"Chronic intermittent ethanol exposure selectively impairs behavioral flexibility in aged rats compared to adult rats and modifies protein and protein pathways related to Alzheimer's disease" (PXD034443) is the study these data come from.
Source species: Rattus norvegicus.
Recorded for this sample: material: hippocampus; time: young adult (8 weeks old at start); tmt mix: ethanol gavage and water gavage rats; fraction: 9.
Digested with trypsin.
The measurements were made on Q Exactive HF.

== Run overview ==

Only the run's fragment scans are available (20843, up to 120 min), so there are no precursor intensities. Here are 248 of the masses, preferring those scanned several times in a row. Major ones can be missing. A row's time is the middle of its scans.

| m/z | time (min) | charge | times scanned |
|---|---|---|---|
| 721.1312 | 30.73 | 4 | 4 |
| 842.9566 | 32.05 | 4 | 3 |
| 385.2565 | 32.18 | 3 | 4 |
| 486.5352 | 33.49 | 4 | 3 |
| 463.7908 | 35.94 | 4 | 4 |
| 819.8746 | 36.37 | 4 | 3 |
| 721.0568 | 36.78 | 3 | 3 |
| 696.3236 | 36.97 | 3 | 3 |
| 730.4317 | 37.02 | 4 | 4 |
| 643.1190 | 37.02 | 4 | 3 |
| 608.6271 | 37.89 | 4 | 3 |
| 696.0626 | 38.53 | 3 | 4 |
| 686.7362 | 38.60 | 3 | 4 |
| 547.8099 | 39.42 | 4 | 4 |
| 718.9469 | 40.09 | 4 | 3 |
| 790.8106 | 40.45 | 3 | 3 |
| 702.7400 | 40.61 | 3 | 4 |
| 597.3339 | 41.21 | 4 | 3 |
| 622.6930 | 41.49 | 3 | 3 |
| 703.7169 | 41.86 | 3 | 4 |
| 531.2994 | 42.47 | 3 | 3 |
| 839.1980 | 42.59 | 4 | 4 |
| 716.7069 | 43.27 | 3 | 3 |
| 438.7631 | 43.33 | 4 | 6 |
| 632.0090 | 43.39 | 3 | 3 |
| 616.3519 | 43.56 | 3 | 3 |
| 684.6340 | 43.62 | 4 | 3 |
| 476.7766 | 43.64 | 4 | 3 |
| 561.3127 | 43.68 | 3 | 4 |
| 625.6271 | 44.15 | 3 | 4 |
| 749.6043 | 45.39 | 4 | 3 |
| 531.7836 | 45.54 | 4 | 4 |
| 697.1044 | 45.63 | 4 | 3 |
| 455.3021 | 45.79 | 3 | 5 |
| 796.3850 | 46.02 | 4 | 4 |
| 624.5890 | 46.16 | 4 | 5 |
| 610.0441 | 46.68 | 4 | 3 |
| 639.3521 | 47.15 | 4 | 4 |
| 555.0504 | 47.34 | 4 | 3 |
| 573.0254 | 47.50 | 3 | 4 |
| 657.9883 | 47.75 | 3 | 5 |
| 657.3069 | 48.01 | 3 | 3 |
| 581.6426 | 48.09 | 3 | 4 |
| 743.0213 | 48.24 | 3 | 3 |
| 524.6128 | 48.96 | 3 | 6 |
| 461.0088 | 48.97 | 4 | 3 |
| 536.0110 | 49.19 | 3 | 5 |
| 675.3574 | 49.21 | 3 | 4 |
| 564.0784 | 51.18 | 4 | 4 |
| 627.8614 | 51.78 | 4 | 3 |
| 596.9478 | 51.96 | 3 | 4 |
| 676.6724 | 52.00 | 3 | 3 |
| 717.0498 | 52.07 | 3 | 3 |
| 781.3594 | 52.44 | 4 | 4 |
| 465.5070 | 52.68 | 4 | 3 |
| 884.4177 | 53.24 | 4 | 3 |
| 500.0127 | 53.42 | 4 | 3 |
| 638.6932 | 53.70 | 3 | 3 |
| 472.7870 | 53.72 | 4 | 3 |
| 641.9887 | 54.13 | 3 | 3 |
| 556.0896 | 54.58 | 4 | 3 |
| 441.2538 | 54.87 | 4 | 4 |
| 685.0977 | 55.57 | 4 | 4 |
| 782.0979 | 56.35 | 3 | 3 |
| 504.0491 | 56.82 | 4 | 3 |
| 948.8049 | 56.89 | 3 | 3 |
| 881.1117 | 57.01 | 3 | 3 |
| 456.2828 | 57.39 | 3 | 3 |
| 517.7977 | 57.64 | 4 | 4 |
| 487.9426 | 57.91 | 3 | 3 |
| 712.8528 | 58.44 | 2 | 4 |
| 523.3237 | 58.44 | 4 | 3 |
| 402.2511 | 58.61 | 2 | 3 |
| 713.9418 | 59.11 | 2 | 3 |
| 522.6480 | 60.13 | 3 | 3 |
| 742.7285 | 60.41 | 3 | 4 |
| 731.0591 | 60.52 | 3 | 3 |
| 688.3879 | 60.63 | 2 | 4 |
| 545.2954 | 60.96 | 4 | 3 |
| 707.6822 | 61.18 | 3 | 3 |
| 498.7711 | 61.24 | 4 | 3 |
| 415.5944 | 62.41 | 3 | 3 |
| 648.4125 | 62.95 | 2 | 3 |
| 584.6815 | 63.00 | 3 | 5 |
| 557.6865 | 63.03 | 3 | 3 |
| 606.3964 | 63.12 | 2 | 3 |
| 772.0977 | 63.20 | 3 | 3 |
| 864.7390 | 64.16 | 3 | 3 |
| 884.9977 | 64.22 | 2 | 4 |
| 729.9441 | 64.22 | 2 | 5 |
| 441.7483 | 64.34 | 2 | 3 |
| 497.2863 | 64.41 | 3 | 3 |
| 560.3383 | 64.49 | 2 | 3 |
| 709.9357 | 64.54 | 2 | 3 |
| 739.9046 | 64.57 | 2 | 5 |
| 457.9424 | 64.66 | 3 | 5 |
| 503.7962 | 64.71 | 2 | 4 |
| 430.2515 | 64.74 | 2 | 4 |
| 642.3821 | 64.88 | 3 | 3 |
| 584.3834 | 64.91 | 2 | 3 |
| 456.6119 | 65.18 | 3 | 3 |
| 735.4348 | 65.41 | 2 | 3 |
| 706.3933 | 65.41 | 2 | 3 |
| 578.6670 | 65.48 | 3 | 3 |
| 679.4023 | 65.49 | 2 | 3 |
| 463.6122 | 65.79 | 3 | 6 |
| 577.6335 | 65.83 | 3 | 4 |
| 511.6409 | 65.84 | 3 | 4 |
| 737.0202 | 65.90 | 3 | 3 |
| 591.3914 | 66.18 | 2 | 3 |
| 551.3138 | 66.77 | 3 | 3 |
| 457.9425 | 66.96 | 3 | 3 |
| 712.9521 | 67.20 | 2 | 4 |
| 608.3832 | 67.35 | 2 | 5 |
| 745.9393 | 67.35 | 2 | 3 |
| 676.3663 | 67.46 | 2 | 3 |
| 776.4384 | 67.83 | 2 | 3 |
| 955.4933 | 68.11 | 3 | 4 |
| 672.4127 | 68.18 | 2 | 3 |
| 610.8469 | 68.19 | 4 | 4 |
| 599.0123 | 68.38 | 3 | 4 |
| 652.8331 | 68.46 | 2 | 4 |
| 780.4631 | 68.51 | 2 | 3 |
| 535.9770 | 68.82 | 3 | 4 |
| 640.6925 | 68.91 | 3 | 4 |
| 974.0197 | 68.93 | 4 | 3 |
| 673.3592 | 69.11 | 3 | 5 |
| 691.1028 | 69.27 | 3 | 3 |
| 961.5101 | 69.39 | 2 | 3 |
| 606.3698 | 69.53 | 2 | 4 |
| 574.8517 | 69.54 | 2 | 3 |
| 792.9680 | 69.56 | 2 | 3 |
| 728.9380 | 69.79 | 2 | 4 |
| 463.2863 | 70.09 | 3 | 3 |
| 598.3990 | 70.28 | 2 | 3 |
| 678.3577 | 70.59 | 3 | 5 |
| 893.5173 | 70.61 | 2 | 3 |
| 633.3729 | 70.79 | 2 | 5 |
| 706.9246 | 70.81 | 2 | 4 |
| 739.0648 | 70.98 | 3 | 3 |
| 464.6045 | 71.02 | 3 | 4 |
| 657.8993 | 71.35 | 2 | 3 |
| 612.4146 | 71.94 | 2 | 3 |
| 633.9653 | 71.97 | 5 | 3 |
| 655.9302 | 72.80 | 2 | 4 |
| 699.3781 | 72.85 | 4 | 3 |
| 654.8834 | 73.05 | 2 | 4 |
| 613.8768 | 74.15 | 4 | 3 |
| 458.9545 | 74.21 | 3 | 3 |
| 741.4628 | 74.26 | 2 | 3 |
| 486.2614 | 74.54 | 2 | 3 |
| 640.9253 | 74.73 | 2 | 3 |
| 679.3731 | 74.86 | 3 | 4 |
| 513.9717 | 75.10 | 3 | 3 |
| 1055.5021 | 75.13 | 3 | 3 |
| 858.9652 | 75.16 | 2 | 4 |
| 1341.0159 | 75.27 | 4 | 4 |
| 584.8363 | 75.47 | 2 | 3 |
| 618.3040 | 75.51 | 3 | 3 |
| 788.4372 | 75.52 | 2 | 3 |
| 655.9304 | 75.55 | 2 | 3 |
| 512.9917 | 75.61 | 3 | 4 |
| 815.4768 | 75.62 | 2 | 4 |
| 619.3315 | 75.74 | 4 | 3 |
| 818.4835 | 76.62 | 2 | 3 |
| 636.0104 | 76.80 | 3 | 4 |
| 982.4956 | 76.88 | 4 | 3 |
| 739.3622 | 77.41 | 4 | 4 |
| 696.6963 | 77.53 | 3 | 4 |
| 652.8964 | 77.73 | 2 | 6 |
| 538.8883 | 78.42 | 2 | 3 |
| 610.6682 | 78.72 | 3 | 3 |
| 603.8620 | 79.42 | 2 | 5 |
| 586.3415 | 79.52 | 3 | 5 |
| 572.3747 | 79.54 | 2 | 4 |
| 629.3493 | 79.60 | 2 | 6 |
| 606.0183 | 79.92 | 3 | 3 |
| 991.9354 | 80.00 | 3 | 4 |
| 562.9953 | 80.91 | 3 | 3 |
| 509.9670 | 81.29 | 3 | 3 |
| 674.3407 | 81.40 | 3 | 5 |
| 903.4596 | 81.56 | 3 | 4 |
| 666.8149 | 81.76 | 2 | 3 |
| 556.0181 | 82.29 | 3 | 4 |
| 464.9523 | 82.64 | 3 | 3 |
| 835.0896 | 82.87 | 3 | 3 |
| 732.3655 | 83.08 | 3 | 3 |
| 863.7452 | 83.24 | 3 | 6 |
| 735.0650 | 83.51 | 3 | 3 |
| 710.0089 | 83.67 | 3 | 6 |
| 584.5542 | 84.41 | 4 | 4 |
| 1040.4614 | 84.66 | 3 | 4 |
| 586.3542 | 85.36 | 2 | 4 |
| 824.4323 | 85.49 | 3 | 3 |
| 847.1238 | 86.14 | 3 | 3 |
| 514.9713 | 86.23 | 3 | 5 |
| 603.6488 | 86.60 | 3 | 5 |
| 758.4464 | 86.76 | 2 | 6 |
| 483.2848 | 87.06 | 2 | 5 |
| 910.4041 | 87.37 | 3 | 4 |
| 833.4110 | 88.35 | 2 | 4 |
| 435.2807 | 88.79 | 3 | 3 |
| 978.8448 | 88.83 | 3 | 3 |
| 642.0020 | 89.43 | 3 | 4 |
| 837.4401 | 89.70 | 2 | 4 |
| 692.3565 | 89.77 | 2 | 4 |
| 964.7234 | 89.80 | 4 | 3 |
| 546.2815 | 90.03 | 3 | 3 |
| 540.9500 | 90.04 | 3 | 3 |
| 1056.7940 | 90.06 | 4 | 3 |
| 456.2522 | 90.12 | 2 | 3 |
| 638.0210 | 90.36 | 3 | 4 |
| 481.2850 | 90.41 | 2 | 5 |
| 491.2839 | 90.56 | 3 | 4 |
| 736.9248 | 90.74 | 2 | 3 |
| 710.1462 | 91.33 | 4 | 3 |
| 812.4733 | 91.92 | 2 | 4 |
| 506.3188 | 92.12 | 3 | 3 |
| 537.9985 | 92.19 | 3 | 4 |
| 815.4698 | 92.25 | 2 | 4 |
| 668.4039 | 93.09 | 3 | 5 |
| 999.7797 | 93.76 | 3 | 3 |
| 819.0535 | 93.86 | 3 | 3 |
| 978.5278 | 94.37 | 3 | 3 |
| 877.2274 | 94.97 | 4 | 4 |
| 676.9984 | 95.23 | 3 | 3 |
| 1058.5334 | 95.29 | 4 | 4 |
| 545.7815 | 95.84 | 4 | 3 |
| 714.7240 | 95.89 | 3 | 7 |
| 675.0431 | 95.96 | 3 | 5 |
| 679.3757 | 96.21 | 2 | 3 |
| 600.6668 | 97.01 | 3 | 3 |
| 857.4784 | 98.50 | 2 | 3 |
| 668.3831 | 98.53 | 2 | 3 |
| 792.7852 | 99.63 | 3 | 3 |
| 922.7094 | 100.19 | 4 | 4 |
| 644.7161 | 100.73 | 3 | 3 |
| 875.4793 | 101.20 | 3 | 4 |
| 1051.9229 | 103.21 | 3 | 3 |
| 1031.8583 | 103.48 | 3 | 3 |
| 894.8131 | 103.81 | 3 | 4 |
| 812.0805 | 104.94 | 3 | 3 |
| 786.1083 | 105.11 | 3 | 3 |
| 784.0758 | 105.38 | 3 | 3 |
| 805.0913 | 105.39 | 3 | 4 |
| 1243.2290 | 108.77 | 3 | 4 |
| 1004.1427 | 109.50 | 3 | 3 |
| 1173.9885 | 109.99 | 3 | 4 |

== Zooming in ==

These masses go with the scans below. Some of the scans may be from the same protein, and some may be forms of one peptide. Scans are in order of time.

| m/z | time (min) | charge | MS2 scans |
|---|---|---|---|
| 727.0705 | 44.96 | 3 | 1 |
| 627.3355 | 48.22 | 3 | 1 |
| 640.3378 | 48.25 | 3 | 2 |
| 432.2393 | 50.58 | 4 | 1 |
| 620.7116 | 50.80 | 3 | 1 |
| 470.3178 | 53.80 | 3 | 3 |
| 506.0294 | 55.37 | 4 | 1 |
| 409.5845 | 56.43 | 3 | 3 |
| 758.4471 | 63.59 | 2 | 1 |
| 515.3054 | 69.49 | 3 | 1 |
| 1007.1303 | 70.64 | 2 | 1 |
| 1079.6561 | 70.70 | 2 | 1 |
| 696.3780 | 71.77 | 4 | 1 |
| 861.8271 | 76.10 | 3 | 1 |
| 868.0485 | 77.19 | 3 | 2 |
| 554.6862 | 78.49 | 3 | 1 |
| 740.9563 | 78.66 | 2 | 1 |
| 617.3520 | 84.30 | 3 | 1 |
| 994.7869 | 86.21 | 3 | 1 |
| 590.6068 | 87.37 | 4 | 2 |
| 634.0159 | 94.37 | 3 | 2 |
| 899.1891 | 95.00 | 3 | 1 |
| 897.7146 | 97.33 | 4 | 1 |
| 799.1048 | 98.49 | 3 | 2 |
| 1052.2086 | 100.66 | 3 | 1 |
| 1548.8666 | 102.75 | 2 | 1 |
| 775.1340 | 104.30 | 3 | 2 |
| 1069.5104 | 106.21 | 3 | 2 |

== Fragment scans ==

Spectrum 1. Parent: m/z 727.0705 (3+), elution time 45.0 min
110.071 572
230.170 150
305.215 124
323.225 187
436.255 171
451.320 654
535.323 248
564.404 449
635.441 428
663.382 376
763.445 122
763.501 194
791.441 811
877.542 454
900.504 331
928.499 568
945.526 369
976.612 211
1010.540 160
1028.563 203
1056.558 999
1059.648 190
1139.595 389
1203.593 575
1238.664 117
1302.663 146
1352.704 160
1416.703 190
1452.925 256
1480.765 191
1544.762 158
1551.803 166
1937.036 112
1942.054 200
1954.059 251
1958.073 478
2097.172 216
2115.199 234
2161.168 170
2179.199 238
Identified fragments: y1 +K(+304.21) 451.320 | y2 +L 564.404 | y3 +A 635.441 | y4 +Q 763.501 | y5 +N 877.542 | y6 +V 976.612 | b1 +(+304.21)-M 436.255 | b2 +V 535.323 | b3 +Q 663.382 | b4 +Q 791.441 | b5 +H 928.499 | b6 +Q 1056.558 | b7 +M(+15.99) 1203.593 | b8 +V 1302.663 | b9 +N 1416.703 | b10 +Q 1544.762 | y7-CH4SO 1059.648 | b7-CH4SO 1139.595 | b8-CH4SO 1238.664 | b9-CH4SO 1352.704 | b10-CH4SO 1480.765 | b11-CH4SO 1551.803 | a4 763.445 | a5 900.504 | a6 1028.563 | precursor 2179.199 | immonium H 110.071 | cleaved tag 305.215
Call: (+304.21)-MVQQHQM(+15.99)VNQALK(+304.21)
Reliability: 0.99
Protein: BolA family member 3 (Bola3, A0ABK0LLV6)

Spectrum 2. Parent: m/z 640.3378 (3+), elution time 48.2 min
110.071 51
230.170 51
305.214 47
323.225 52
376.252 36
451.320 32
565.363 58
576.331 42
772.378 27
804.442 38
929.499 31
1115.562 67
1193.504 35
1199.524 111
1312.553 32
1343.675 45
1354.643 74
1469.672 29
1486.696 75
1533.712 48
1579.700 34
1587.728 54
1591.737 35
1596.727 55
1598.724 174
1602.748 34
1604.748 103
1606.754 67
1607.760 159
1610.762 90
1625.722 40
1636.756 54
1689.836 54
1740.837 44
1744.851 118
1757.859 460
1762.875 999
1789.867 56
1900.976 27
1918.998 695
Identified fragments: y1 +K(+304.21) 451.320 | y2 +N 565.363 | y5 +QVD(+21.98) 929.499 | y7 +GE 1115.562 | y9 +VE 1343.675 | y11++ +AE 772.378 | b1 +(+304.21)-A 376.252 | b3 +AE 576.331 | b5 +VE 804.442 | b10 1354.643 | precursor 1918.998 | cleaved tag 305.214
Call: (+304.21)-AAEVEGEQVDNK(+304.21), carrying a sodium ion in place of a proton (+21.982 Da) at an undetermined site
Reliability: 0.40
Other possibilities: none of these (0.60)
Protein: Mitochondrial proton/calcium exchanger protein (Letm1, Q5XIN6), if the peptide is right

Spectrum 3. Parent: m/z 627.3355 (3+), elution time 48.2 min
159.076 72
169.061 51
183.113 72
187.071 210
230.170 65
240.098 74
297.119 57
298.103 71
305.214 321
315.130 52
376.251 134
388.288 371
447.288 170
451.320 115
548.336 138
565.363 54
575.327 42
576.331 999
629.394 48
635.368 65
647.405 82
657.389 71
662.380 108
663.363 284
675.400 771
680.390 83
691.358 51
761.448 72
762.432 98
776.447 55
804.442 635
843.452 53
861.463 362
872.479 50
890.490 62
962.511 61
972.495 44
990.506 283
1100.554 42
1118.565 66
Identified fragments: none
Call: unidentified

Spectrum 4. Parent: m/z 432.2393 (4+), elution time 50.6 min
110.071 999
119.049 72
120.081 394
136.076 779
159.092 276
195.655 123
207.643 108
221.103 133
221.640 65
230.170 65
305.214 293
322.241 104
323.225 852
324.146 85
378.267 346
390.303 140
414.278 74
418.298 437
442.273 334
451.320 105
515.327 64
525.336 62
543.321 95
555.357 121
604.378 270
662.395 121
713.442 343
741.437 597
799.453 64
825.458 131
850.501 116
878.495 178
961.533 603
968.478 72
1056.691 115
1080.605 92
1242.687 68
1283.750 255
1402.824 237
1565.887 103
Identified fragments: none
Call: unidentified

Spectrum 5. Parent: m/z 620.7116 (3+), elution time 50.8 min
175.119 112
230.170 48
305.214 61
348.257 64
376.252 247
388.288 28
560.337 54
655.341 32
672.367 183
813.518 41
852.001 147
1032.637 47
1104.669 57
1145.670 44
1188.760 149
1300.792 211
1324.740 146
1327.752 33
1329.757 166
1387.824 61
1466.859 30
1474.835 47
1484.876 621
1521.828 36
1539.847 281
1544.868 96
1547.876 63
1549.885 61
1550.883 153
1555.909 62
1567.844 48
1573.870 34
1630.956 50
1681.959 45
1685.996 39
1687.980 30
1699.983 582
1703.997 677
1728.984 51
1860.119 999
Identified fragments: y1 +R 175.119 | y6 672.367 | y7 +K(+304.21) 1104.669 | y9 +PV 1300.792 | y10 +S 1387.824 | y11 +P 1484.876 | b1 +(+304.21)-A 376.252 | b3 +PS 560.337 | b6 +PVK(+304.21) 1188.760 | b11 1685.996 | y6-NH3 655.341 | y11-H2O 1466.859 | a1 348.257 | precursor 1860.119 | internal PSPVK(+304.21) 813.518 | cleaved tag 305.214
Call: (+304.21)-APSPVK(+304.21)PASLER
Reliability: 0.99
Protein: SH3 and multiple ankyrin repeat domains protein 3 (Shank3, Q9JLU4)

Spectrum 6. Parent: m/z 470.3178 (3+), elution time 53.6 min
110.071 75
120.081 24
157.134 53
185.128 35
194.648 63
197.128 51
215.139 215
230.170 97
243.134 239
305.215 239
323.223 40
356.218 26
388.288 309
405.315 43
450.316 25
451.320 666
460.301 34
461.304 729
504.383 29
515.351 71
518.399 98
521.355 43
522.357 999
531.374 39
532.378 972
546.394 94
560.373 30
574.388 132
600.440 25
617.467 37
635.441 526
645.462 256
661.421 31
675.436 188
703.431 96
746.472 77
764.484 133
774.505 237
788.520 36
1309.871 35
Identified fragments: y1 +K(+304.21) 451.320 | y2 +A 522.357 | y3 +L 635.441 | y4 +E 764.484 | y6 +K(+304.21)L 1309.871 | b2 +VK(+304.21) 532.378 | b3 +L 645.462 | b4 +E 774.505 | y4-H2O 746.472 | b2-NH3 515.351 | a2 504.383 | a3 617.467 | internal LA-CO 157.134 | internal LA 185.128 | internal LE-CO 215.139 | internal LE 243.134 | internal LEL 356.218 | internal K(+304.21)L-CO 518.399 | internal K(+304.21)L 546.394 | internal K(+304.21)LE 675.436 | internal K(+304.21)LEL 788.520 | cleaved tag 305.215
Call: VK(+304.21)LELAK(+304.21)
Reliability: 0.99
Protein: Mitochondrial proton/calcium exchanger protein (Letm1, Q5XIN6)

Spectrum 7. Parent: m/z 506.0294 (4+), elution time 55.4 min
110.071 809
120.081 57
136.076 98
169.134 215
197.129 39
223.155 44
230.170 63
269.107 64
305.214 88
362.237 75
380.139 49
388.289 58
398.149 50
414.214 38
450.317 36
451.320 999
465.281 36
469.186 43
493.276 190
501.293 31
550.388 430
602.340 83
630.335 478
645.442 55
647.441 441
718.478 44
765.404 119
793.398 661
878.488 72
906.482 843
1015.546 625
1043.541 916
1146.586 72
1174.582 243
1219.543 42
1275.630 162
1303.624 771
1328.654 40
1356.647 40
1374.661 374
Identified fragments: y1 +K(+304.21) 451.320 | y2 +V 550.388 | y3 +P 647.441 | y4 +A 718.478 | b1 +(+304.21)-G 362.237 | b2 +M 493.276 | b3 +H 630.335 | b4 +Y 793.398 | b5 +L 906.482 | b6 +H 1043.541 | b7 +M 1174.582 | b8 +E 1303.624 | b9 +A 1374.661 | b9-H2O 1356.647 | a2 465.281 | a3 602.340 | a4 765.404 | a5 878.488 | a6 1015.546 | a7 1146.586 | a8 1275.630 | internal PV-CO 169.134 | internal PV 197.129 | internal MH 269.107 | internal HME-H2O 380.139 | internal HME 398.149 | internal HYL 414.214 | internal HMEA 469.186 | immonium H 110.071 | immonium Y 136.076 | cleaved tag 305.214
Call: (+304.21)-GMHYLHMEAPVK(+304.21)
Reliability: 0.99
Protein: Mitogen-activated protein kinase kinase kinase 20 (Map3k20, D4AE17)

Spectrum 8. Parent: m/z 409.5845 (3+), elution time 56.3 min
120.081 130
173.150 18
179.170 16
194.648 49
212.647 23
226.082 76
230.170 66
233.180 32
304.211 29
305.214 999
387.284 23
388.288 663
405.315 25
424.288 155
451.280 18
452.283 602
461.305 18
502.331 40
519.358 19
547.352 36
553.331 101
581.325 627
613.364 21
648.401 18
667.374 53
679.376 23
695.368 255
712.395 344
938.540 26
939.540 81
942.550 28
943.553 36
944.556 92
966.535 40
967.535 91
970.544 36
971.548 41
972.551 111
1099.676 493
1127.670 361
Identified fragments: none
Call: not identified

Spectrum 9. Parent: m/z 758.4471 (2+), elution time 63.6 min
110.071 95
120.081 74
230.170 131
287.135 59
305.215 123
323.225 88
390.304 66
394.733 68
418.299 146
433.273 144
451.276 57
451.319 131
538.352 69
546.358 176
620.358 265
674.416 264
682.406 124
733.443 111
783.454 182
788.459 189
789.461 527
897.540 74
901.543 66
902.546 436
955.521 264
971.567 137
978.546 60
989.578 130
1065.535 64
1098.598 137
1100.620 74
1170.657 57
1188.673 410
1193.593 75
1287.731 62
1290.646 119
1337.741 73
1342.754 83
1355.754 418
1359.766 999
Identified fragments: y1 +K(+304.21) 451.319 | y2 +S 538.352 | y4 +GS 682.406 | y5 +T 783.454 | y8 +SDI 1098.598 | b1 +(+304.21)-L 418.299 | b3 +SD 620.358 | b4 +I 733.443 | b7 +TGS 978.546 | a1 390.304 | cleaved tag 305.215
Call: (+304.21)-LSDITGSSK(+304.21)
Reliability: 0.99
Protein: Leucine-rich repeat and fibronectin type-III domain-containing protein 2 (Lrfn2, Q460M5)

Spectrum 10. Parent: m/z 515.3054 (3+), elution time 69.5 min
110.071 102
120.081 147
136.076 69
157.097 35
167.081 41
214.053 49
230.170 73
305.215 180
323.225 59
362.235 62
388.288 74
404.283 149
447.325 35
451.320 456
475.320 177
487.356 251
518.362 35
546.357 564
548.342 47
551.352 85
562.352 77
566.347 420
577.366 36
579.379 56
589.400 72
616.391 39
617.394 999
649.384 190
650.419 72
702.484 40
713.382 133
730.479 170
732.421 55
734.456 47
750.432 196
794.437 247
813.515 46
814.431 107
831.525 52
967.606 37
Identified fragments: y1 +K(+304.21) 451.320 | y2 +D 566.347 | y3 +M(+15.99) 713.382 | y4 +T 814.431 | b1 +(+304.21)-G 362.235 | b2 +L 475.320 | b3 +A 546.357 | b4 +A 617.394 | b5 +I 730.479 | b6 +T 831.525 | y2-H2O 548.342 | y3-CH4SO 649.384 | y4-CH4SO 750.432 | b6-H2O 813.515 | a2 447.325 | a3 518.362 | a4 589.400 | a5 702.484 | cleaved tag 305.215
Call: (+304.21)-GLAAITM(+15.99)DK(+304.21)
Reliability: 0.99
Protein: Vacuolar protein sorting 13 homolog C (Vps13c, A0A8I5ZMR7)

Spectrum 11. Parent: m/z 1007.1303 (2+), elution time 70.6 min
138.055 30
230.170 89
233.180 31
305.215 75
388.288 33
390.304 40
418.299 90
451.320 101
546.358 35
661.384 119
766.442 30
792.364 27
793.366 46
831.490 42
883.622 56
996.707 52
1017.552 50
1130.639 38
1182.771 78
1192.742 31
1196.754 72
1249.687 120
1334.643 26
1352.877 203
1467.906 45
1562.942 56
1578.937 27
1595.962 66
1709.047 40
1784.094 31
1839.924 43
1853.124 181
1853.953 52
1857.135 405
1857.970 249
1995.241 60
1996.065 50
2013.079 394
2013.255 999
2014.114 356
Identified fragments: y1 +K(+304.21) 451.320 | y2 +K(+304.21) 883.622 | y3 +L 996.707 | y5 +GE 1182.771 | y7 +GL 1352.877 | y8 +D 1467.906 | y9 +Q 1595.962 | b1 +(+304.21)-I 418.299 | b2 +Q 546.358 | b3 +D 661.384 | b5 +GL 831.490 | b7 +GE 1017.552 | b8 +L 1130.639 | b9 +K(+304.21) 1562.942 | y9-NH3 1578.937 | a1 390.304 | precursor 2013.255 | cleaved tag 305.215
Call: (+304.21)-IQDGLGELK(+304.21)K(+304.21)
Reliability: 0.99
Protein: Cullin-1 (Cul1, A0A8I5Y0H0)

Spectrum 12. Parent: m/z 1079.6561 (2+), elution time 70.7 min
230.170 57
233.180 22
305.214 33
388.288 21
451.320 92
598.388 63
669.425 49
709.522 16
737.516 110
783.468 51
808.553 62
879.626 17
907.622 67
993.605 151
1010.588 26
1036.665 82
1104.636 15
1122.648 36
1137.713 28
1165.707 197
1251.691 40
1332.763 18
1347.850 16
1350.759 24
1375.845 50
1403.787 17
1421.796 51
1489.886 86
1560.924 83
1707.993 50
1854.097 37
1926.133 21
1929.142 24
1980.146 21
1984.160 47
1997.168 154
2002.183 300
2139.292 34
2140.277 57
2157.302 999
Identified fragments: y1 +K(+304.21) 451.320 | y2 +F 598.388 | y3 +A 669.425 | y4 +N 783.468 | y6 +PL 993.605 | y7 +E 1122.648 | y8 +E 1251.691 | y9 +V 1350.759 | y10 +A 1421.796 | b1 +(+304.21)-K(+304.21) 737.516 | b2 +A 808.553 | b3 +V 907.622 | b4 +E 1036.665 | b5 +E 1165.707 | b7 +PL 1375.845 | b8 +N 1489.886 | b9 +A 1560.924 | b10 +F 1707.993 | y7-H2O 1104.636 | y10-H2O 1403.787 | a1 709.522 | a3 879.626 | a5 1137.713 | a7 1347.850 | cleaved tag 305.214
Call: (+304.21)-K(+304.21)AVEEPLNAFK(+304.21)
Reliability: 0.99
Protein: Isoform 2 of Leukocyte surface antigen CD47 (Cd47, P97829-2) (or a close relative)

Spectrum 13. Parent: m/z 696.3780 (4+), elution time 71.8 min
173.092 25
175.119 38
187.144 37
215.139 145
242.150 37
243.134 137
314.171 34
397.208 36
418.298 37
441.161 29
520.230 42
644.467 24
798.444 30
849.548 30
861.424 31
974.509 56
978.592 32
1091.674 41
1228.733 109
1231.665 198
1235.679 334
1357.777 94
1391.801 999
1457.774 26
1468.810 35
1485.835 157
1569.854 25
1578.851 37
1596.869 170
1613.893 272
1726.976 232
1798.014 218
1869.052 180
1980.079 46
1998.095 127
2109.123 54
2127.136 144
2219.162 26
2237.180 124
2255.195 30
Identified fragments: y1 +R 175.119 | y4 +ELK(+304.21) 849.548 | y5 +E 978.592 | y6 +L 1091.674 | y7 +H 1228.733 | y8 +E 1357.777 | y9 +Q 1485.835 | y10 +Q 1613.893 | y11 +I 1726.976 | y12 +A 1798.014 | y13 +A 1869.052 | y14 +E 1998.095 | y15 +E 2127.136 | y16 +Q 2255.195 | b2 +LE 243.134 | b3 +A 314.171 | y9-NH3 1468.810 | y10-NH3 1596.869 | y10-H2O++ 798.444 | y14-H2O 1980.079 | y15-H2O 2109.123 | y16-H2O 2237.180 | b4-H2O 397.208 | a2 215.139 | internal AT 173.092 | internal LQ 242.150
Call: LEATLQEEAAIQQEHLEELK(+304.21)R
Reliability: 0.99
Protein: Mitochondrial proton/calcium exchanger protein (Letm1, Q5XIN6)

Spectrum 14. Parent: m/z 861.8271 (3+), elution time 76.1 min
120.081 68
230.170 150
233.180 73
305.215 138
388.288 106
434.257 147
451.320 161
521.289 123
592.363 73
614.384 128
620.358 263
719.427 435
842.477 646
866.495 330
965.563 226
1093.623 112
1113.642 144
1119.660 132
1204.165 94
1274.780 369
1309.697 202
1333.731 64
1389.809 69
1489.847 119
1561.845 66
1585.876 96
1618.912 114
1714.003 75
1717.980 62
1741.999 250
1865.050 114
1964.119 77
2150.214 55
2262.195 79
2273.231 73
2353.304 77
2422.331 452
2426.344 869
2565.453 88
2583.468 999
Identified fragments: y1 +K(+304.21) 451.320 | y2 +Y 614.384 | y4 +PM 842.477 | y5 +K(+304.21) 1274.780 | y6 +D 1389.809 | y8 +QT 1618.912 | y9 +V 1717.980 | y10 +F 1865.050 | y11 +V 1964.119 | y13 +SV 2150.214 | b1 +(+304.21)-E 434.257 | b2 +S 521.289 | b3 +V 620.358 | b4 +V 719.427 | b5 +F 866.495 | b6 +V 965.563 | b7 +Q 1093.623 | b9 +TD 1309.697 | b10 +K(+304.21) 1741.999 | a3 592.363 | a10 1714.003 | precursor 2583.468 | immonium F 120.081 | cleaved tag 305.215
Call: (+304.21)-ESVVFVQTDK(+304.21)PMYK(+304.21)
Reliability: 0.99
Protein: Alpha-1-inhibitor 3 (A1i3, P14046) (or a close relative)

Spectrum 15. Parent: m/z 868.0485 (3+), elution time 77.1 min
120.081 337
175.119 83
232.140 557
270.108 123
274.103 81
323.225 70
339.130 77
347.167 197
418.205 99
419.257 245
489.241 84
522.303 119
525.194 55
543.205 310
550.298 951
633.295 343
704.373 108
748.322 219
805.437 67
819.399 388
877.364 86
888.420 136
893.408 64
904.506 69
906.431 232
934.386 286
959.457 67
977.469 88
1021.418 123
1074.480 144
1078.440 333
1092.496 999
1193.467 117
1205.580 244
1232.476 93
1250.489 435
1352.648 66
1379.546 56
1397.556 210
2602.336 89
Identified fragments: y1 +R 175.119 | y2 +G 232.140 | y3 +N(+0.98) 347.167 | y4 +A 418.205 | y5 +A 489.241 | y7 +GS 633.295 | y8 +D 748.322 | y9 +E 877.364 | y10 +G 934.386 | y11 +S 1021.418 | y12 +G 1078.440 | y13 +D 1193.467 | y14 +G 1250.489 | y15 +F 1397.556 | b1 +(+304.21)-N 419.257 | b2 +M 550.298 | b4 +PG 704.373 | b5 +D 819.399 | b6 +S 906.431 | b7 +A 977.469 | b8 +D 1092.496 | b9 +L 1205.580 | b10 +F 1352.648 | y14-H2O 1232.476 | y15-H2O 1379.546 | b6-H2O 888.420 | b7-H2O 959.457 | b8-H2O 1074.480 | a2 522.303 | internal PGD 270.108 | internal DSA 274.103 | internal PGDSAD 543.205 | immonium F 120.081
Call: (+304.21)-NMPGDSADLFGDGSGEDGSAAN(+0.98)GR
Reliability: 0.99
Protein: Caytaxin (Atcay, Q1M168)

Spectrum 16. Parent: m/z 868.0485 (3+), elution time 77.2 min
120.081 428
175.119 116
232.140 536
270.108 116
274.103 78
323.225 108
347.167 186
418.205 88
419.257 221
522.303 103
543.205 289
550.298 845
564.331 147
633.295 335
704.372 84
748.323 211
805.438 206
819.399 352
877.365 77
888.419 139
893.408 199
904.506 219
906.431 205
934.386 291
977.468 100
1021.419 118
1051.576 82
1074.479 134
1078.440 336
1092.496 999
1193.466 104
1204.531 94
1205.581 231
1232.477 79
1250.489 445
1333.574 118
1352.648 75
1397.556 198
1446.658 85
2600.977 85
The same precursor as scan 15 and at about the same time. The peaks in common include scan 15's y8, y9, y10, y11, y12, y13, y14 and y15.
Identified fragments: y1 +R 175.119 | y2 +G 232.140 | y3 +N(+0.98) 347.167 | y4 +A 418.205 | y7 +GSA 633.295 | y8 +D 748.323 | y9 +E 877.365 | y10 +G 934.386 | y11 +S 1021.419 | y12 +G 1078.440 | y13 +D 1193.466 | y14 +G 1250.489 | y15 +F 1397.556 | b1 +(+304.21)-N 419.257 | b2 +M 550.298 | b4 +PG 704.372 | b5 +D 819.399 | b6 +S 906.431 | b7 +A 977.468 | b8 +D 1092.496 | b9 +L 1205.581 | b10 +F 1352.648 | y14-H2O 1232.477 | b6-H2O 888.419 | b8-H2O 1074.479 | a2 522.303 | internal PGD 270.108 | internal DSA 274.103 | internal PGDSAD 543.205 | immonium F 120.081
Call: (+304.21)-NMPGDSADLFGDGSGEDGSAAN(+0.98)GR
Reliability: 0.99
Protein: Caytaxin (Atcay, Q1M168)

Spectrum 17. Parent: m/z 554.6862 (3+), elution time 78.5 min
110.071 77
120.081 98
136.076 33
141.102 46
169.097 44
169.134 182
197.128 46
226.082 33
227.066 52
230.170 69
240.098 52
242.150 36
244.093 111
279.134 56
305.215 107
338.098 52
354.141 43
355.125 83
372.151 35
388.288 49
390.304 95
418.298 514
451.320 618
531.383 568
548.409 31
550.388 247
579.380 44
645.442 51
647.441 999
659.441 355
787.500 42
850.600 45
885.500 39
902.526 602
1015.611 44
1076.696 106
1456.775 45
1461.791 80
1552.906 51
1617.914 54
Identified fragments: y1 +K(+304.21) 451.320 | y2 +V 550.388 | y3 +P 647.441 | b1 +(+304.21)-I 418.298 | b2 +I 531.383 | b3 +Q 659.441 | b4 +Q 787.500 | b5 +D 902.526 | b6 +I 1015.611 | b5-NH3 885.500 | a1 390.304 | internal PV-CO 169.134 | internal PV 197.128 | internal IQ 242.150 | internal QD 244.093 | internal QQD 372.151 | cleaved tag 305.215
Call: (+304.21)-IIQQDIPVK(+304.21)
Reliability: 0.99
Protein: Alpha-1-inhibitor 3 (A1i3, P14046) (or a close relative)

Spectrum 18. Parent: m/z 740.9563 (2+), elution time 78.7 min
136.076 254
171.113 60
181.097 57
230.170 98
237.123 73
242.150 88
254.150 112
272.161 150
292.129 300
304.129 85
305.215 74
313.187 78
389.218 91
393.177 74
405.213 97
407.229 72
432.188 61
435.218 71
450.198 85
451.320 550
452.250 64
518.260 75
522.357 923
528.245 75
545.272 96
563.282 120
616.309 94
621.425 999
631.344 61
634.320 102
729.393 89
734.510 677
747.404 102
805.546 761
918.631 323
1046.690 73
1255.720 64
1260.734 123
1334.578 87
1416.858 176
Identified fragments: y1 +K(+304.21) 451.320 | y2 +A 522.357 | y3 +V 621.425 | y4 +I 734.510 | y5 +A 805.546 | y6 +L 918.631 | y7 +Q 1046.690 | b2 +IG 171.113 | b3 +T 272.161 | b5 +YQ 563.282 | b7 +LA 747.404 | b3-H2O 254.150 | b5-H2O 545.272 | b7-H2O 729.393 | internal QL 242.150 | internal YQ 292.129 | internal QLA 313.187 | internal TYQ 393.177 | internal YQL 405.213 | internal GTYQ 450.198 | immonium Y 136.076 | cleaved tag 305.215
Call: IGTYQLAIVAK(+304.21)
Reliability: 0.99
Protein: Methylthioribose-1-phosphate isomerase (Mri1, Q5HZE4)

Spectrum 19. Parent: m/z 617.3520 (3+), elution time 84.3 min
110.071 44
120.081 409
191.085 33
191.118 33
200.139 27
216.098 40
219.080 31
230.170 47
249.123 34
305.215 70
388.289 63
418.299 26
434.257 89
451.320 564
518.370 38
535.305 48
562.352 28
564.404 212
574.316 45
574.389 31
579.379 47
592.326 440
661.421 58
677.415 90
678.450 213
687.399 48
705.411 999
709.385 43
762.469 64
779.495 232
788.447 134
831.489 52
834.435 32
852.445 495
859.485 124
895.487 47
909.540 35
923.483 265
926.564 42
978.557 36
Identified fragments: y1 +K(+304.21) 451.320 | y2 +L 564.404 | y3 +N 678.450 | y4 +T 779.495 | y5 +F 926.564 | b1 +(+304.21)-E 434.257 | b2 +T 535.305 | b3 +G 592.326 | b4 +L 705.411 | b5 +M(+15.99) 852.445 | b6 +A 923.483 | y3-NH3 661.421 | y4-NH3 762.469 | y5-NH3 909.540 | b3-H2O 574.316 | b4-H2O 687.399 | b5-CH4SO 788.447 | b5-H2O 834.435 | b6-CH4SO 859.485 | a4 677.415 | a6 895.487 | internal M(+15.99)A-CO 191.085 | internal TN 216.098 | internal M(+15.99)A 219.080 | internal FT 249.123 | immonium F 120.081 | cleaved tag 305.215
Call: (+304.21)-ETGLM(+15.99)AFTNLK(+304.21) selected as M+1
Reliability: 0.99
Protein: Alpha-1-inhibitor 3 (A1i3, P14046)

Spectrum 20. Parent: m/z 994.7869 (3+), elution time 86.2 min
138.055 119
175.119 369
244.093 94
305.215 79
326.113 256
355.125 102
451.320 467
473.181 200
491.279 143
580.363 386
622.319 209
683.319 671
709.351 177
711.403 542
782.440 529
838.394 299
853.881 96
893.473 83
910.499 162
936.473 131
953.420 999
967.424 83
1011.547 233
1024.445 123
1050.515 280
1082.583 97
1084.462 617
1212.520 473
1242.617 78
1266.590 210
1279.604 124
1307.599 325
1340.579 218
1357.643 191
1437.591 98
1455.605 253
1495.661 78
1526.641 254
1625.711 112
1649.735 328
Identified fragments: y1 +K(+304.21) 451.320 | y2 +E 580.363 | y3 +M 711.403 | y4 +A 782.440 | y5 +Q 910.499 | y6 +T 1011.547 | y7 +A 1082.583 | y8 +C(+57.02) 1242.617 | y9 +D 1357.643 | b2 +(+304.21)-AD 491.279 | b3 +M 622.319 | b4 +S 709.351 | b5 +E 838.394 | b6 +D 953.420 | b7 +M 1084.462 | b8 +Q 1212.520 | b9 +Q 1340.579 | b10 +D 1455.605 | b11 +A 1526.641 | b12 +V 1625.711 | y5-NH3 893.473 | b10-H2O 1437.591 | internal QD 244.093 | cleaved tag 305.215
Call: (+304.21)-ADMSEDMQQDAVDC(+57.02)ATQAMEK(+304.21)
Reliability: 0.99
Protein: Dynein light chain 2, cytoplasmic (Dynll2, Q78P75)

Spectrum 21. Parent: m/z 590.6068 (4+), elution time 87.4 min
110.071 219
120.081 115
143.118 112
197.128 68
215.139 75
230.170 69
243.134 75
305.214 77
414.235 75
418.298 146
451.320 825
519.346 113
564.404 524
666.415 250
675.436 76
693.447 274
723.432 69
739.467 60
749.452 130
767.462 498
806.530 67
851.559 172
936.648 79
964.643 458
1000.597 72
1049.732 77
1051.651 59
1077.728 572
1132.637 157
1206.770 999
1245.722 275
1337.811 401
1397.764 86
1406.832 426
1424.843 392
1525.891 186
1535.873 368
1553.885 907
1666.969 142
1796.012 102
Identified fragments: y1 +K(+304.21) 451.320 | y2 +I 564.404 | y3 +E 693.447 | y4 +L 806.530 | b2 +(+304.21)-K(+304.21)N 851.559 | b3 +L 964.643 | b4 +I 1077.728 | b5 +E 1206.770 | b6 +M 1337.811 | b7 +S 1424.843 | b8 +E 1553.885 | b9 +L 1666.969 | b10 +E 1796.012 | y3-H2O 675.436 | b7-H2O 1406.832 | b8-H2O 1535.873 | a3 936.648 | a4 1049.732 | a8 1525.891 | internal IE-CO 215.139 | internal IE 243.134 | cleaved tag 305.214
Call: (+304.21)-K(+304.21)NLIEMSELEIK(+304.21)
Reliability: 0.99
Protein: Sorting nexin-5 (Snx5, B1H267)

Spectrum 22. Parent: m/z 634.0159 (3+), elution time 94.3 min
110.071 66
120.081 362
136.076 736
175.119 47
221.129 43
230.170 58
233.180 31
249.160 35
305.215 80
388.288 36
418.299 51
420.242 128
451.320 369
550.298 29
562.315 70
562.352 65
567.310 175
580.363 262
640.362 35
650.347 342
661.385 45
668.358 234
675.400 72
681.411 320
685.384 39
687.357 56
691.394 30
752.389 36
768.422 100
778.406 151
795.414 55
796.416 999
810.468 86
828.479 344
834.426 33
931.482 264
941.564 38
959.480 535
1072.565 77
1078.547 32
Identified fragments: y1 +K(+304.21) 451.320 | y2 +E 580.363 | y3 +T 681.411 | y4 +F 828.479 | y5 +I 941.564 | b1 +(+304.21)-D 420.242 | b2 +F 567.310 | b3 +T 668.358 | b4 +Q 796.416 | b5 +Y 959.480 | b6 +I 1072.565 | y2-H2O 562.352 | y4-H2O 810.468 | b3-H2O 650.347 | b4-H2O 778.406 | a3 640.362 | a4 768.422 | a5 931.482 | immonium F 120.081 | immonium Y 136.076 | cleaved tag 305.215
Call: (+304.21)-DFTQYIFTEK(+304.21)
Reliability: 0.99
Protein: H/ACA ribonucleoprotein complex non-core subunit NAF1 (Naf1, Q52KK4)

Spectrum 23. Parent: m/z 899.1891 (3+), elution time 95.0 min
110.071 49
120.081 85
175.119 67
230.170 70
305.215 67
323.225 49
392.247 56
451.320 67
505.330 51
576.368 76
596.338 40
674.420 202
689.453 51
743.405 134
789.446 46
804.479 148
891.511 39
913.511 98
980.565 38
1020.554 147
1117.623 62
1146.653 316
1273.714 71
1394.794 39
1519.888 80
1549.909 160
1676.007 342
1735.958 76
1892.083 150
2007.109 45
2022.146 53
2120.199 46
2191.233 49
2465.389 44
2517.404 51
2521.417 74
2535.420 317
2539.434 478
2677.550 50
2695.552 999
Identified fragments: y1 +R 175.119 | y6 674.420 | y7 +D 789.446 | y10 +PFI 1146.653 | y12 +PK(+304.21) 1676.007 | y14 +SE 1892.083 | y15 +D 2007.109 | y16 +L 2120.199 | y17 +A 2191.233 | b1 +(+304.21)-S 392.247 | b2 +I 505.330 | b3 +A 576.368 | b4 +L 689.453 | b5 +D 804.479 | b6 +S 891.511 | b7 +E 1020.554 | b9 +PK(+304.21) 1549.909 | b13 2022.146 | precursor 2695.552 | immonium F 120.081 | cleaved tag 305.215
Call: (+304.21)-SIALDSEPK(+304.21)PFIDVSVITR
Reliability: 0.99
Protein: Vacuolar protein sorting 13 homolog C (Vps13c, A0A8I5ZMR7)

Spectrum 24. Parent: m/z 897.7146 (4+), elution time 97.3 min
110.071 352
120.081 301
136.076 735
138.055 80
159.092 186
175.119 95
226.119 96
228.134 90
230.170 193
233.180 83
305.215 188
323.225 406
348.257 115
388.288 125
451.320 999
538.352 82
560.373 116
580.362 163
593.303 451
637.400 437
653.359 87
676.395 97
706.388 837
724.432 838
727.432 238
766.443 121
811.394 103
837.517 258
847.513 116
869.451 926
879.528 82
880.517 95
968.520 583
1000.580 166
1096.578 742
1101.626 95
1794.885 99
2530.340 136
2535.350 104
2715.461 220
Identified fragments: y1 +K(+304.21) 451.320 | y2 +W 637.400 | y3 +S 724.432 | y4 +I 837.517 | y5 +Y 1000.580 | y6 +T 1101.626 | b2 +(+304.21)-C(+57.02)Q 593.303 | b3 +L 706.388 | b4 +Y 869.451 | b5 +V 968.520 | b6 +Q 1096.578 | internal QP 226.119 | internal VQ 228.134 | immonium Y 136.076 | immonium W 159.092 | cleaved tag 305.215
Call: (+304.21)-C(+57.02)QLYVQPAGSLEQQYTQSTTYISWK(+304.21)
Reliability: 0.90
Protein: Vacuolar protein sorting 13 homolog C (Vps13c, A0A8I5ZMR7)

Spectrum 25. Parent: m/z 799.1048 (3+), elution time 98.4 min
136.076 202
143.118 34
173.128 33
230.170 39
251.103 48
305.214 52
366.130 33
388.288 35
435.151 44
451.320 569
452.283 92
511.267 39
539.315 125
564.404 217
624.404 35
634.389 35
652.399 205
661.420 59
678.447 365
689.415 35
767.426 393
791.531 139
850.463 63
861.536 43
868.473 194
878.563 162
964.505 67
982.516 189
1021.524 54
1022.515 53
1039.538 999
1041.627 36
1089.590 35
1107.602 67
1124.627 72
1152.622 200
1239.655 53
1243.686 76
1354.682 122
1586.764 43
Identified fragments: y1 +K(+304.21) 451.320 | y2 +I 564.404 | y3 +N 678.447 | y4 +L 791.531 | y5 +S 878.563 | y6 +Y 1041.627 | y8 +SD 1243.686 | b1 +(+304.21)-F 452.283 | b2 +S 539.315 | b3 +I 652.399 | b4 +D 767.426 | b5 +T 868.473 | b6 +N 982.516 | b7 +G 1039.538 | b8 +I 1152.622 | b9 +S 1239.655 | b10 +D 1354.682 | y3-NH3 661.420 | y5-NH3 861.536 | b3-H2O 634.389 | b5-H2O 850.463 | b6-H2O 964.505 | b7-H2O 1021.524 | b7-NH3 1022.515 | b12-H2O 1586.764 | a3 624.404 | a8 1124.627 | internal YS 251.103 | internal SDY 366.130 | immonium Y 136.076 | cleaved tag 305.214
Call: (+304.21)-FSIDTNGISDYSLNIK(+304.21)
Reliability: 0.99
Protein: Alpha-1-inhibitor 3 (A1i3, P14046)

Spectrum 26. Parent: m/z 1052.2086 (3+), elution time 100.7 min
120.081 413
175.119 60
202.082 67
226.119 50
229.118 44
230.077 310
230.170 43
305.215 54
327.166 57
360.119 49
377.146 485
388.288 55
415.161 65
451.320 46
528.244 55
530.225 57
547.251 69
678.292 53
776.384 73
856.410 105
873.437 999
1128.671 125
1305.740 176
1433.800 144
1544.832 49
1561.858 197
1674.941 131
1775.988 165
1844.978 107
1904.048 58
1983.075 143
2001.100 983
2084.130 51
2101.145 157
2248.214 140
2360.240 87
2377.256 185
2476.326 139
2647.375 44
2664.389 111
Identified fragments: y1 +R 175.119 | y6 776.384 | y7 +P 873.437 | y8 +K(+304.21) 1305.740 | y9 +Q 1433.800 | y10 +Q 1561.858 | y11 +L 1674.941 | y12 +T 1775.988 | y13 +Q 1904.048 | y14 +P 2001.100 | b2 +ND 230.077 | b3 +F 377.146 | b5 +LG 547.251 | b6 +M 678.292 | b21 2647.375 | y7-NH3 856.410 | y10-NH3 1544.832 | y14-H2O 1983.075 | y15-H2O 2084.130 | y17-H2O 2360.240 | b3-NH3 360.119 | b5-NH3 530.225 | a2 202.082 | internal PQ 226.119 | internal VE 229.118 | internal TPQ 327.166 | immonium F 120.081 | cleaved tag 305.215
Call: NDFLGMVEFTPQTLQQK(+304.21)PPNGWFR
Reliability: 0.99
Protein: RAS protein activator like 1 (Rasal1, D3ZHY9)

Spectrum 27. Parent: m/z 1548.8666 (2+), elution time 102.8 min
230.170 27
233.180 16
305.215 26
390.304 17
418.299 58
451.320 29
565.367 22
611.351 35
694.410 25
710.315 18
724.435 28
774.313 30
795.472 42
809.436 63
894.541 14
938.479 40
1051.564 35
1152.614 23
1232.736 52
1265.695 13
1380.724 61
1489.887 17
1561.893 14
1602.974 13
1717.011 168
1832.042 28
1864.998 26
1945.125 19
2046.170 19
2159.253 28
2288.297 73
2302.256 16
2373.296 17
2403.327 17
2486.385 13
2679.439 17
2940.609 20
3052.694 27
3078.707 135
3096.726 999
Identified fragments: y1 +K(+304.21) 451.320 | y2 +C(+57.02) 611.351 | y3 +L 724.435 | y4 +A 795.472 | y5 +V 894.541 | y8 +PQL 1232.736 | y10 +TR 1489.887 | y11 +L 1602.974 | y12 +N 1717.011 | y13 +D 1832.042 | y14 +L 1945.125 | y15 +T 2046.170 | y16 +L 2159.253 | y17 +E 2288.297 | y18 +D 2403.327 | y20 +FE 2679.439 | b1 +(+304.21)-L 418.299 | b2 +F 565.367 | b3 +E 694.410 | b4 +D 809.436 | b5 +E 938.479 | b6 +L 1051.564 | b7 +T 1152.614 | b8 +L 1265.695 | b9 +D 1380.724 | b13 1864.998 | b17 2302.256 | b18 +A 2373.296 | b19 +L 2486.385 | a1 390.304 | precursor 3096.726 | cleaved tag 305.215
Call: (+304.21)-LFEDELTLDNLTRPQLVALC(+57.02)K(+304.21)
Reliability: 0.99
Protein: Mitochondrial proton/calcium exchanger protein (Letm1, Q5XIN6)

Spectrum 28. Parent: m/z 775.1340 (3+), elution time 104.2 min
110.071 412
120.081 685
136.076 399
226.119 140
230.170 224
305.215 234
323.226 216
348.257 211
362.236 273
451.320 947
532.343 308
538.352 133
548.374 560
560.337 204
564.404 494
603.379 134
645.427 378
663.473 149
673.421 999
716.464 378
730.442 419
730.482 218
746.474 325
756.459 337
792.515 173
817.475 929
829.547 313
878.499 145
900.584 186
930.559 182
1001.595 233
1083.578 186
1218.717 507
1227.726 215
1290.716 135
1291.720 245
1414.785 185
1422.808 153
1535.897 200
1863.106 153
Identified fragments: y1 +K(+304.21) 451.320 | y2 +I 564.404 | y3 +V 663.473 | y4 +E 792.515 | b2 +(+304.21)-QV 532.343 | b3 +A 603.379 | b4 +I 716.464 | b5 +I 829.547 | b6 +A 900.584 | b9 +GNF 1218.717 | immonium F 120.081 | cleaved tag 305.215
Call: (+304.21)-QVAIIAGNFELAEVIK(+304.21)
Reliability: 0.99
Protein: SH3 and multiple ankyrin repeat domains protein 3 (Shank3, Q9JLU4)

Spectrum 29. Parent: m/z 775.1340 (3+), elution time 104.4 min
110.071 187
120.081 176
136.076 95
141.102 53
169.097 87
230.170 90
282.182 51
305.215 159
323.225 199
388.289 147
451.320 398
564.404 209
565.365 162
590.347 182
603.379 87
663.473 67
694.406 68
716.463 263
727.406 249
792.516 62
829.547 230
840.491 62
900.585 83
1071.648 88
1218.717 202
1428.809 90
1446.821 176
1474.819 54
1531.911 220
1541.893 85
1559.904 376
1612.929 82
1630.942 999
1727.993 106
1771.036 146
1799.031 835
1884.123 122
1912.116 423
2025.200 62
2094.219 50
The same precursor as scan 28 and at about the same time. Shared peaks include scan 28's b4, b5, b6, b9, y1, y2, y3 and y4.
Identified fragments: y1 +K(+304.21) 451.320 | y2 +I 564.404 | y3 +V 663.473 | y4 +E 792.516 | b3 +(+304.21)-QVA 603.379 | b4 +I 716.463 | b5 +I 829.547 | b6 +A 900.585 | b8 +GN 1071.648 | b9 +F 1218.717 | immonium F 120.081 | cleaved tag 305.215
Call: (+304.21)-QVAIIAGNFELAEVIK(+304.21)
Reliability: 0.99
Protein: SH3 and multiple ankyrin repeat domains protein 3 (Shank3, Q9JLU4)

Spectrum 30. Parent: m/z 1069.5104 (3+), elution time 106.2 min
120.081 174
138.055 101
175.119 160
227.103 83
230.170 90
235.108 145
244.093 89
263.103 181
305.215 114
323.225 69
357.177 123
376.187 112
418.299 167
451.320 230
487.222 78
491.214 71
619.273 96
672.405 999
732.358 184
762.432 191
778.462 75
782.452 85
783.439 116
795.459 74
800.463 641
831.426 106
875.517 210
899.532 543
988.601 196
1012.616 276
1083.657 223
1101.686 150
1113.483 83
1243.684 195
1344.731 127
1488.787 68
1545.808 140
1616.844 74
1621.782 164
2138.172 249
Identified fragments: y1 +R 175.119 | y6 672.405 | y7 +Q 800.463 | y8 +V 899.532 | y9 +L 1012.616 | y10 +A 1083.657 | y11 +C(+57.02) 1243.684 | y12 +T 1344.731 | y14 +GS 1488.787 | y15 +G 1545.808 | y16 +A 1616.844 | b2 +DF 263.103 | b3 +L 376.187 | b4 +D 491.214 | b5 +Q 619.273 | b6 +L 732.358 | b7 +V 831.426 | y7-H2O 782.452 | y7-NH3 783.439 | a2 235.108 | internal DQ 244.093 | internal LDQ 357.177 | immonium F 120.081
Call: DFLDQLVDVDGDEEAGGSTC(+57.02)ALVQPSTIVR
Reliability: 0.99
Protein: RAS protein activator like 1 (Rasal1, D3ZHY9)

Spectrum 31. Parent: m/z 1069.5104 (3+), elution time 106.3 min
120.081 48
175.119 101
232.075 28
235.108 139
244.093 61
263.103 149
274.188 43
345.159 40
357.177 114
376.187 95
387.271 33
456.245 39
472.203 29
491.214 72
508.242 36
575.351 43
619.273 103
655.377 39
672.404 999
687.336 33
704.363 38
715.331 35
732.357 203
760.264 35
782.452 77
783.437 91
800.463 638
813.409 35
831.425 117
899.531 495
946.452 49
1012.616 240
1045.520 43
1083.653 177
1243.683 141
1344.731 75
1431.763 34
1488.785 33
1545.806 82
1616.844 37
The same precursor as scan 30 and at about the same time. The peaks in common include that scan's y8, y9, y10, y11, y12, y14, y15 and y16.
Identified fragments: y1 +R 175.119 | y2 +V 274.188 | y3 +I 387.271 | y5 +ST 575.351 | y6 +P 672.404 | y7 +Q 800.463 | y8 +V 899.531 | y9 +L 1012.616 | y10 +A 1083.653 | y11 +C(+57.02) 1243.683 | y12 +T 1344.731 | y13 +S 1431.763 | y14 +G 1488.785 | y15 +G 1545.806 | y16 +A 1616.844 | b2 +DF 263.103 | b3 +L 376.187 | b4 +D 491.214 | b5 +Q 619.273 | b6 +L 732.357 | b7 +V 831.425 | b8 +D 946.452 | b9 +V 1045.520 | y6-NH3 655.377 | y7-H2O 782.452 | y7-NH3 783.437 | b6-NH3 715.331 | b7-H2O 813.409 | a2 235.108 | a6 704.363 | internal C(+57.02)A 232.075 | internal DQ 244.093 | internal C(+57.02)AL 345.159 | internal LDQ 357.177 | internal DQLV 456.245 | immonium F 120.081
Call: DFLDQLVDVDGDEEAGGSTC(+57.02)ALVQPSTIVR
Reliability: 0.99
Protein: RAS protein activator like 1 (Rasal1, D3ZHY9)

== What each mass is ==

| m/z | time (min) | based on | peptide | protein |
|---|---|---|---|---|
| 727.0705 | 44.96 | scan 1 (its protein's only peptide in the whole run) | (+304.21)-MVQQHQM(+15.99)VNQALK(+304.21) | Bola3 (rests on one peptide) |
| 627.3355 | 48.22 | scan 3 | unknown | - |
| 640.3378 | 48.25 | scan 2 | (+304.21)-AAEVEGEQVDNK(+304.21) with a sodium ion in place of a proton (+21.982 Da) (unlocalised) (only a guess) | Letm1, if the peptide is right |
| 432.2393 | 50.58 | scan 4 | unknown | - |
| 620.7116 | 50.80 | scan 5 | (+304.21)-APSPVK(+304.21)PASLER | Shank3 |
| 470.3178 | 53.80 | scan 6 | VK(+304.21)LELAK(+304.21) | Letm1 |
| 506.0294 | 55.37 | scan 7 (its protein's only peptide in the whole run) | (+304.21)-GMHYLHMEAPVK(+304.21) | Map3k20 (rests on one peptide) |
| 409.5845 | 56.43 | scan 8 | unknown | - |
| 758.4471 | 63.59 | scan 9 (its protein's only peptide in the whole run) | (+304.21)-LSDITGSSK(+304.21) | Lrfn2 (rests on one peptide) |
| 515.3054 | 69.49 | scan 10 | (+304.21)-GLAAITM(+15.99)DK(+304.21) | Vps13c |
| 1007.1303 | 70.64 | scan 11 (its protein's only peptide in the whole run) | (+304.21)-IQDGLGELK(+304.21)K(+304.21) | Cul1 (rests on one peptide) |
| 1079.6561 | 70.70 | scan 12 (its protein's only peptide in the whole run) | (+304.21)-K(+304.21)AVEEPLNAFK(+304.21) | Cd47 (or a close relative) (rests on one peptide) |
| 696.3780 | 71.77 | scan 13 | LEATLQEEAAIQQEHLEELK(+304.21)R | Letm1 |
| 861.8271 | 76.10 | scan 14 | (+304.21)-ESVVFVQTDK(+304.21)PMYK(+304.21) | A1i3 (or a close relative) |
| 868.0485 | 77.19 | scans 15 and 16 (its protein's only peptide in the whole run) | (+304.21)-NMPGDSADLFGDGSGEDGSAAN(+0.98)GR | Atcay (rests on one peptide) |
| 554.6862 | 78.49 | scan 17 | (+304.21)-IIQQDIPVK(+304.21) | A1i3 (or a close relative) |
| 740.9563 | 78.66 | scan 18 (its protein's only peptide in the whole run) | IGTYQLAIVAK(+304.21) | Mri1 (rests on one peptide) |
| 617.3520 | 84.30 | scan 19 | (+304.21)-ETGLM(+15.99)AFTNLK(+304.21) selected as M+1 | A1i3 |
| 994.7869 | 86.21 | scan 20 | (+304.21)-ADMSEDMQQDAVDC(+57.02)ATQAMEK(+304.21) | Dynll2 |
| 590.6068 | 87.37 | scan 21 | (+304.21)-K(+304.21)NLIEMSELEIK(+304.21) | Snx5 |
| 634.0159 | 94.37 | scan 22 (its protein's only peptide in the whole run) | (+304.21)-DFTQYIFTEK(+304.21) | Naf1 (rests on one peptide) |
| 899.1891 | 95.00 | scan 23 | (+304.21)-SIALDSEPK(+304.21)PFIDVSVITR | Vps13c |
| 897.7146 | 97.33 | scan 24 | (+304.21)-C(+57.02)QLYVQPAGSLEQQYTQSTTYISWK(+304.21) | Vps13c |
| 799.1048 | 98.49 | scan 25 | (+304.21)-FSIDTNGISDYSLNIK(+304.21) | A1i3 |
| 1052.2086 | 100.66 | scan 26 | NDFLGMVEFTPQTLQQK(+304.21)PPNGWFR | Rasal1 |
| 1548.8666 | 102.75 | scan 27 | (+304.21)-LFEDELTLDNLTRPQLVALC(+57.02)K(+304.21) | Letm1 |
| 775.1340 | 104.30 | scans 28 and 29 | (+304.21)-QVAIIAGNFELAEVIK(+304.21) | Shank3 |
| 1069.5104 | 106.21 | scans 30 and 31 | DFLDQLVDVDGDEEAGGSTC(+57.02)ALVQPSTIVR | Rasal1 |

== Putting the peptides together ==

- Scans 5, 28 and 29: 2 peptides of SH3 and multiple ankyrin repeat domains protein 3 (Shank3, Q9JLU4). These scans cover residues 321-336 and 1585-1596 of its 1740 residues.
- Scans 6, 13 and 27: 3 peptides of Mitochondrial proton/calcium exchanger protein (Letm1, Q5XIN6). These scans cover residues 255-261, 310-330 and 465-485 of its 739 residues. Scan 2 may belong here too.
- Scans 10, 23 and 24: 3 peptides of Vacuolar protein sorting 13 homolog C (Vps13c, A0A8I5ZMR7). These scans cover residues 2560-2584, 3202-3220 and 3460-3468 of its 3718 residues.
- Scans 14, 17, 19 and 25: 4 peptides of Alpha-1-inhibitor 3 (A1i3, P14046). These scans cover residues 126-139, 405-420, 661-671 and 1435-1443 of its 1477 residues. 2 of the peptides could also come from a close relative.
- Scans 26, 30 and 31: 2 peptides of RAS protein activator like 1 (Rasal1, D3ZHY9). These scans cover residues 209-232 and 539-568 of its 801 residues.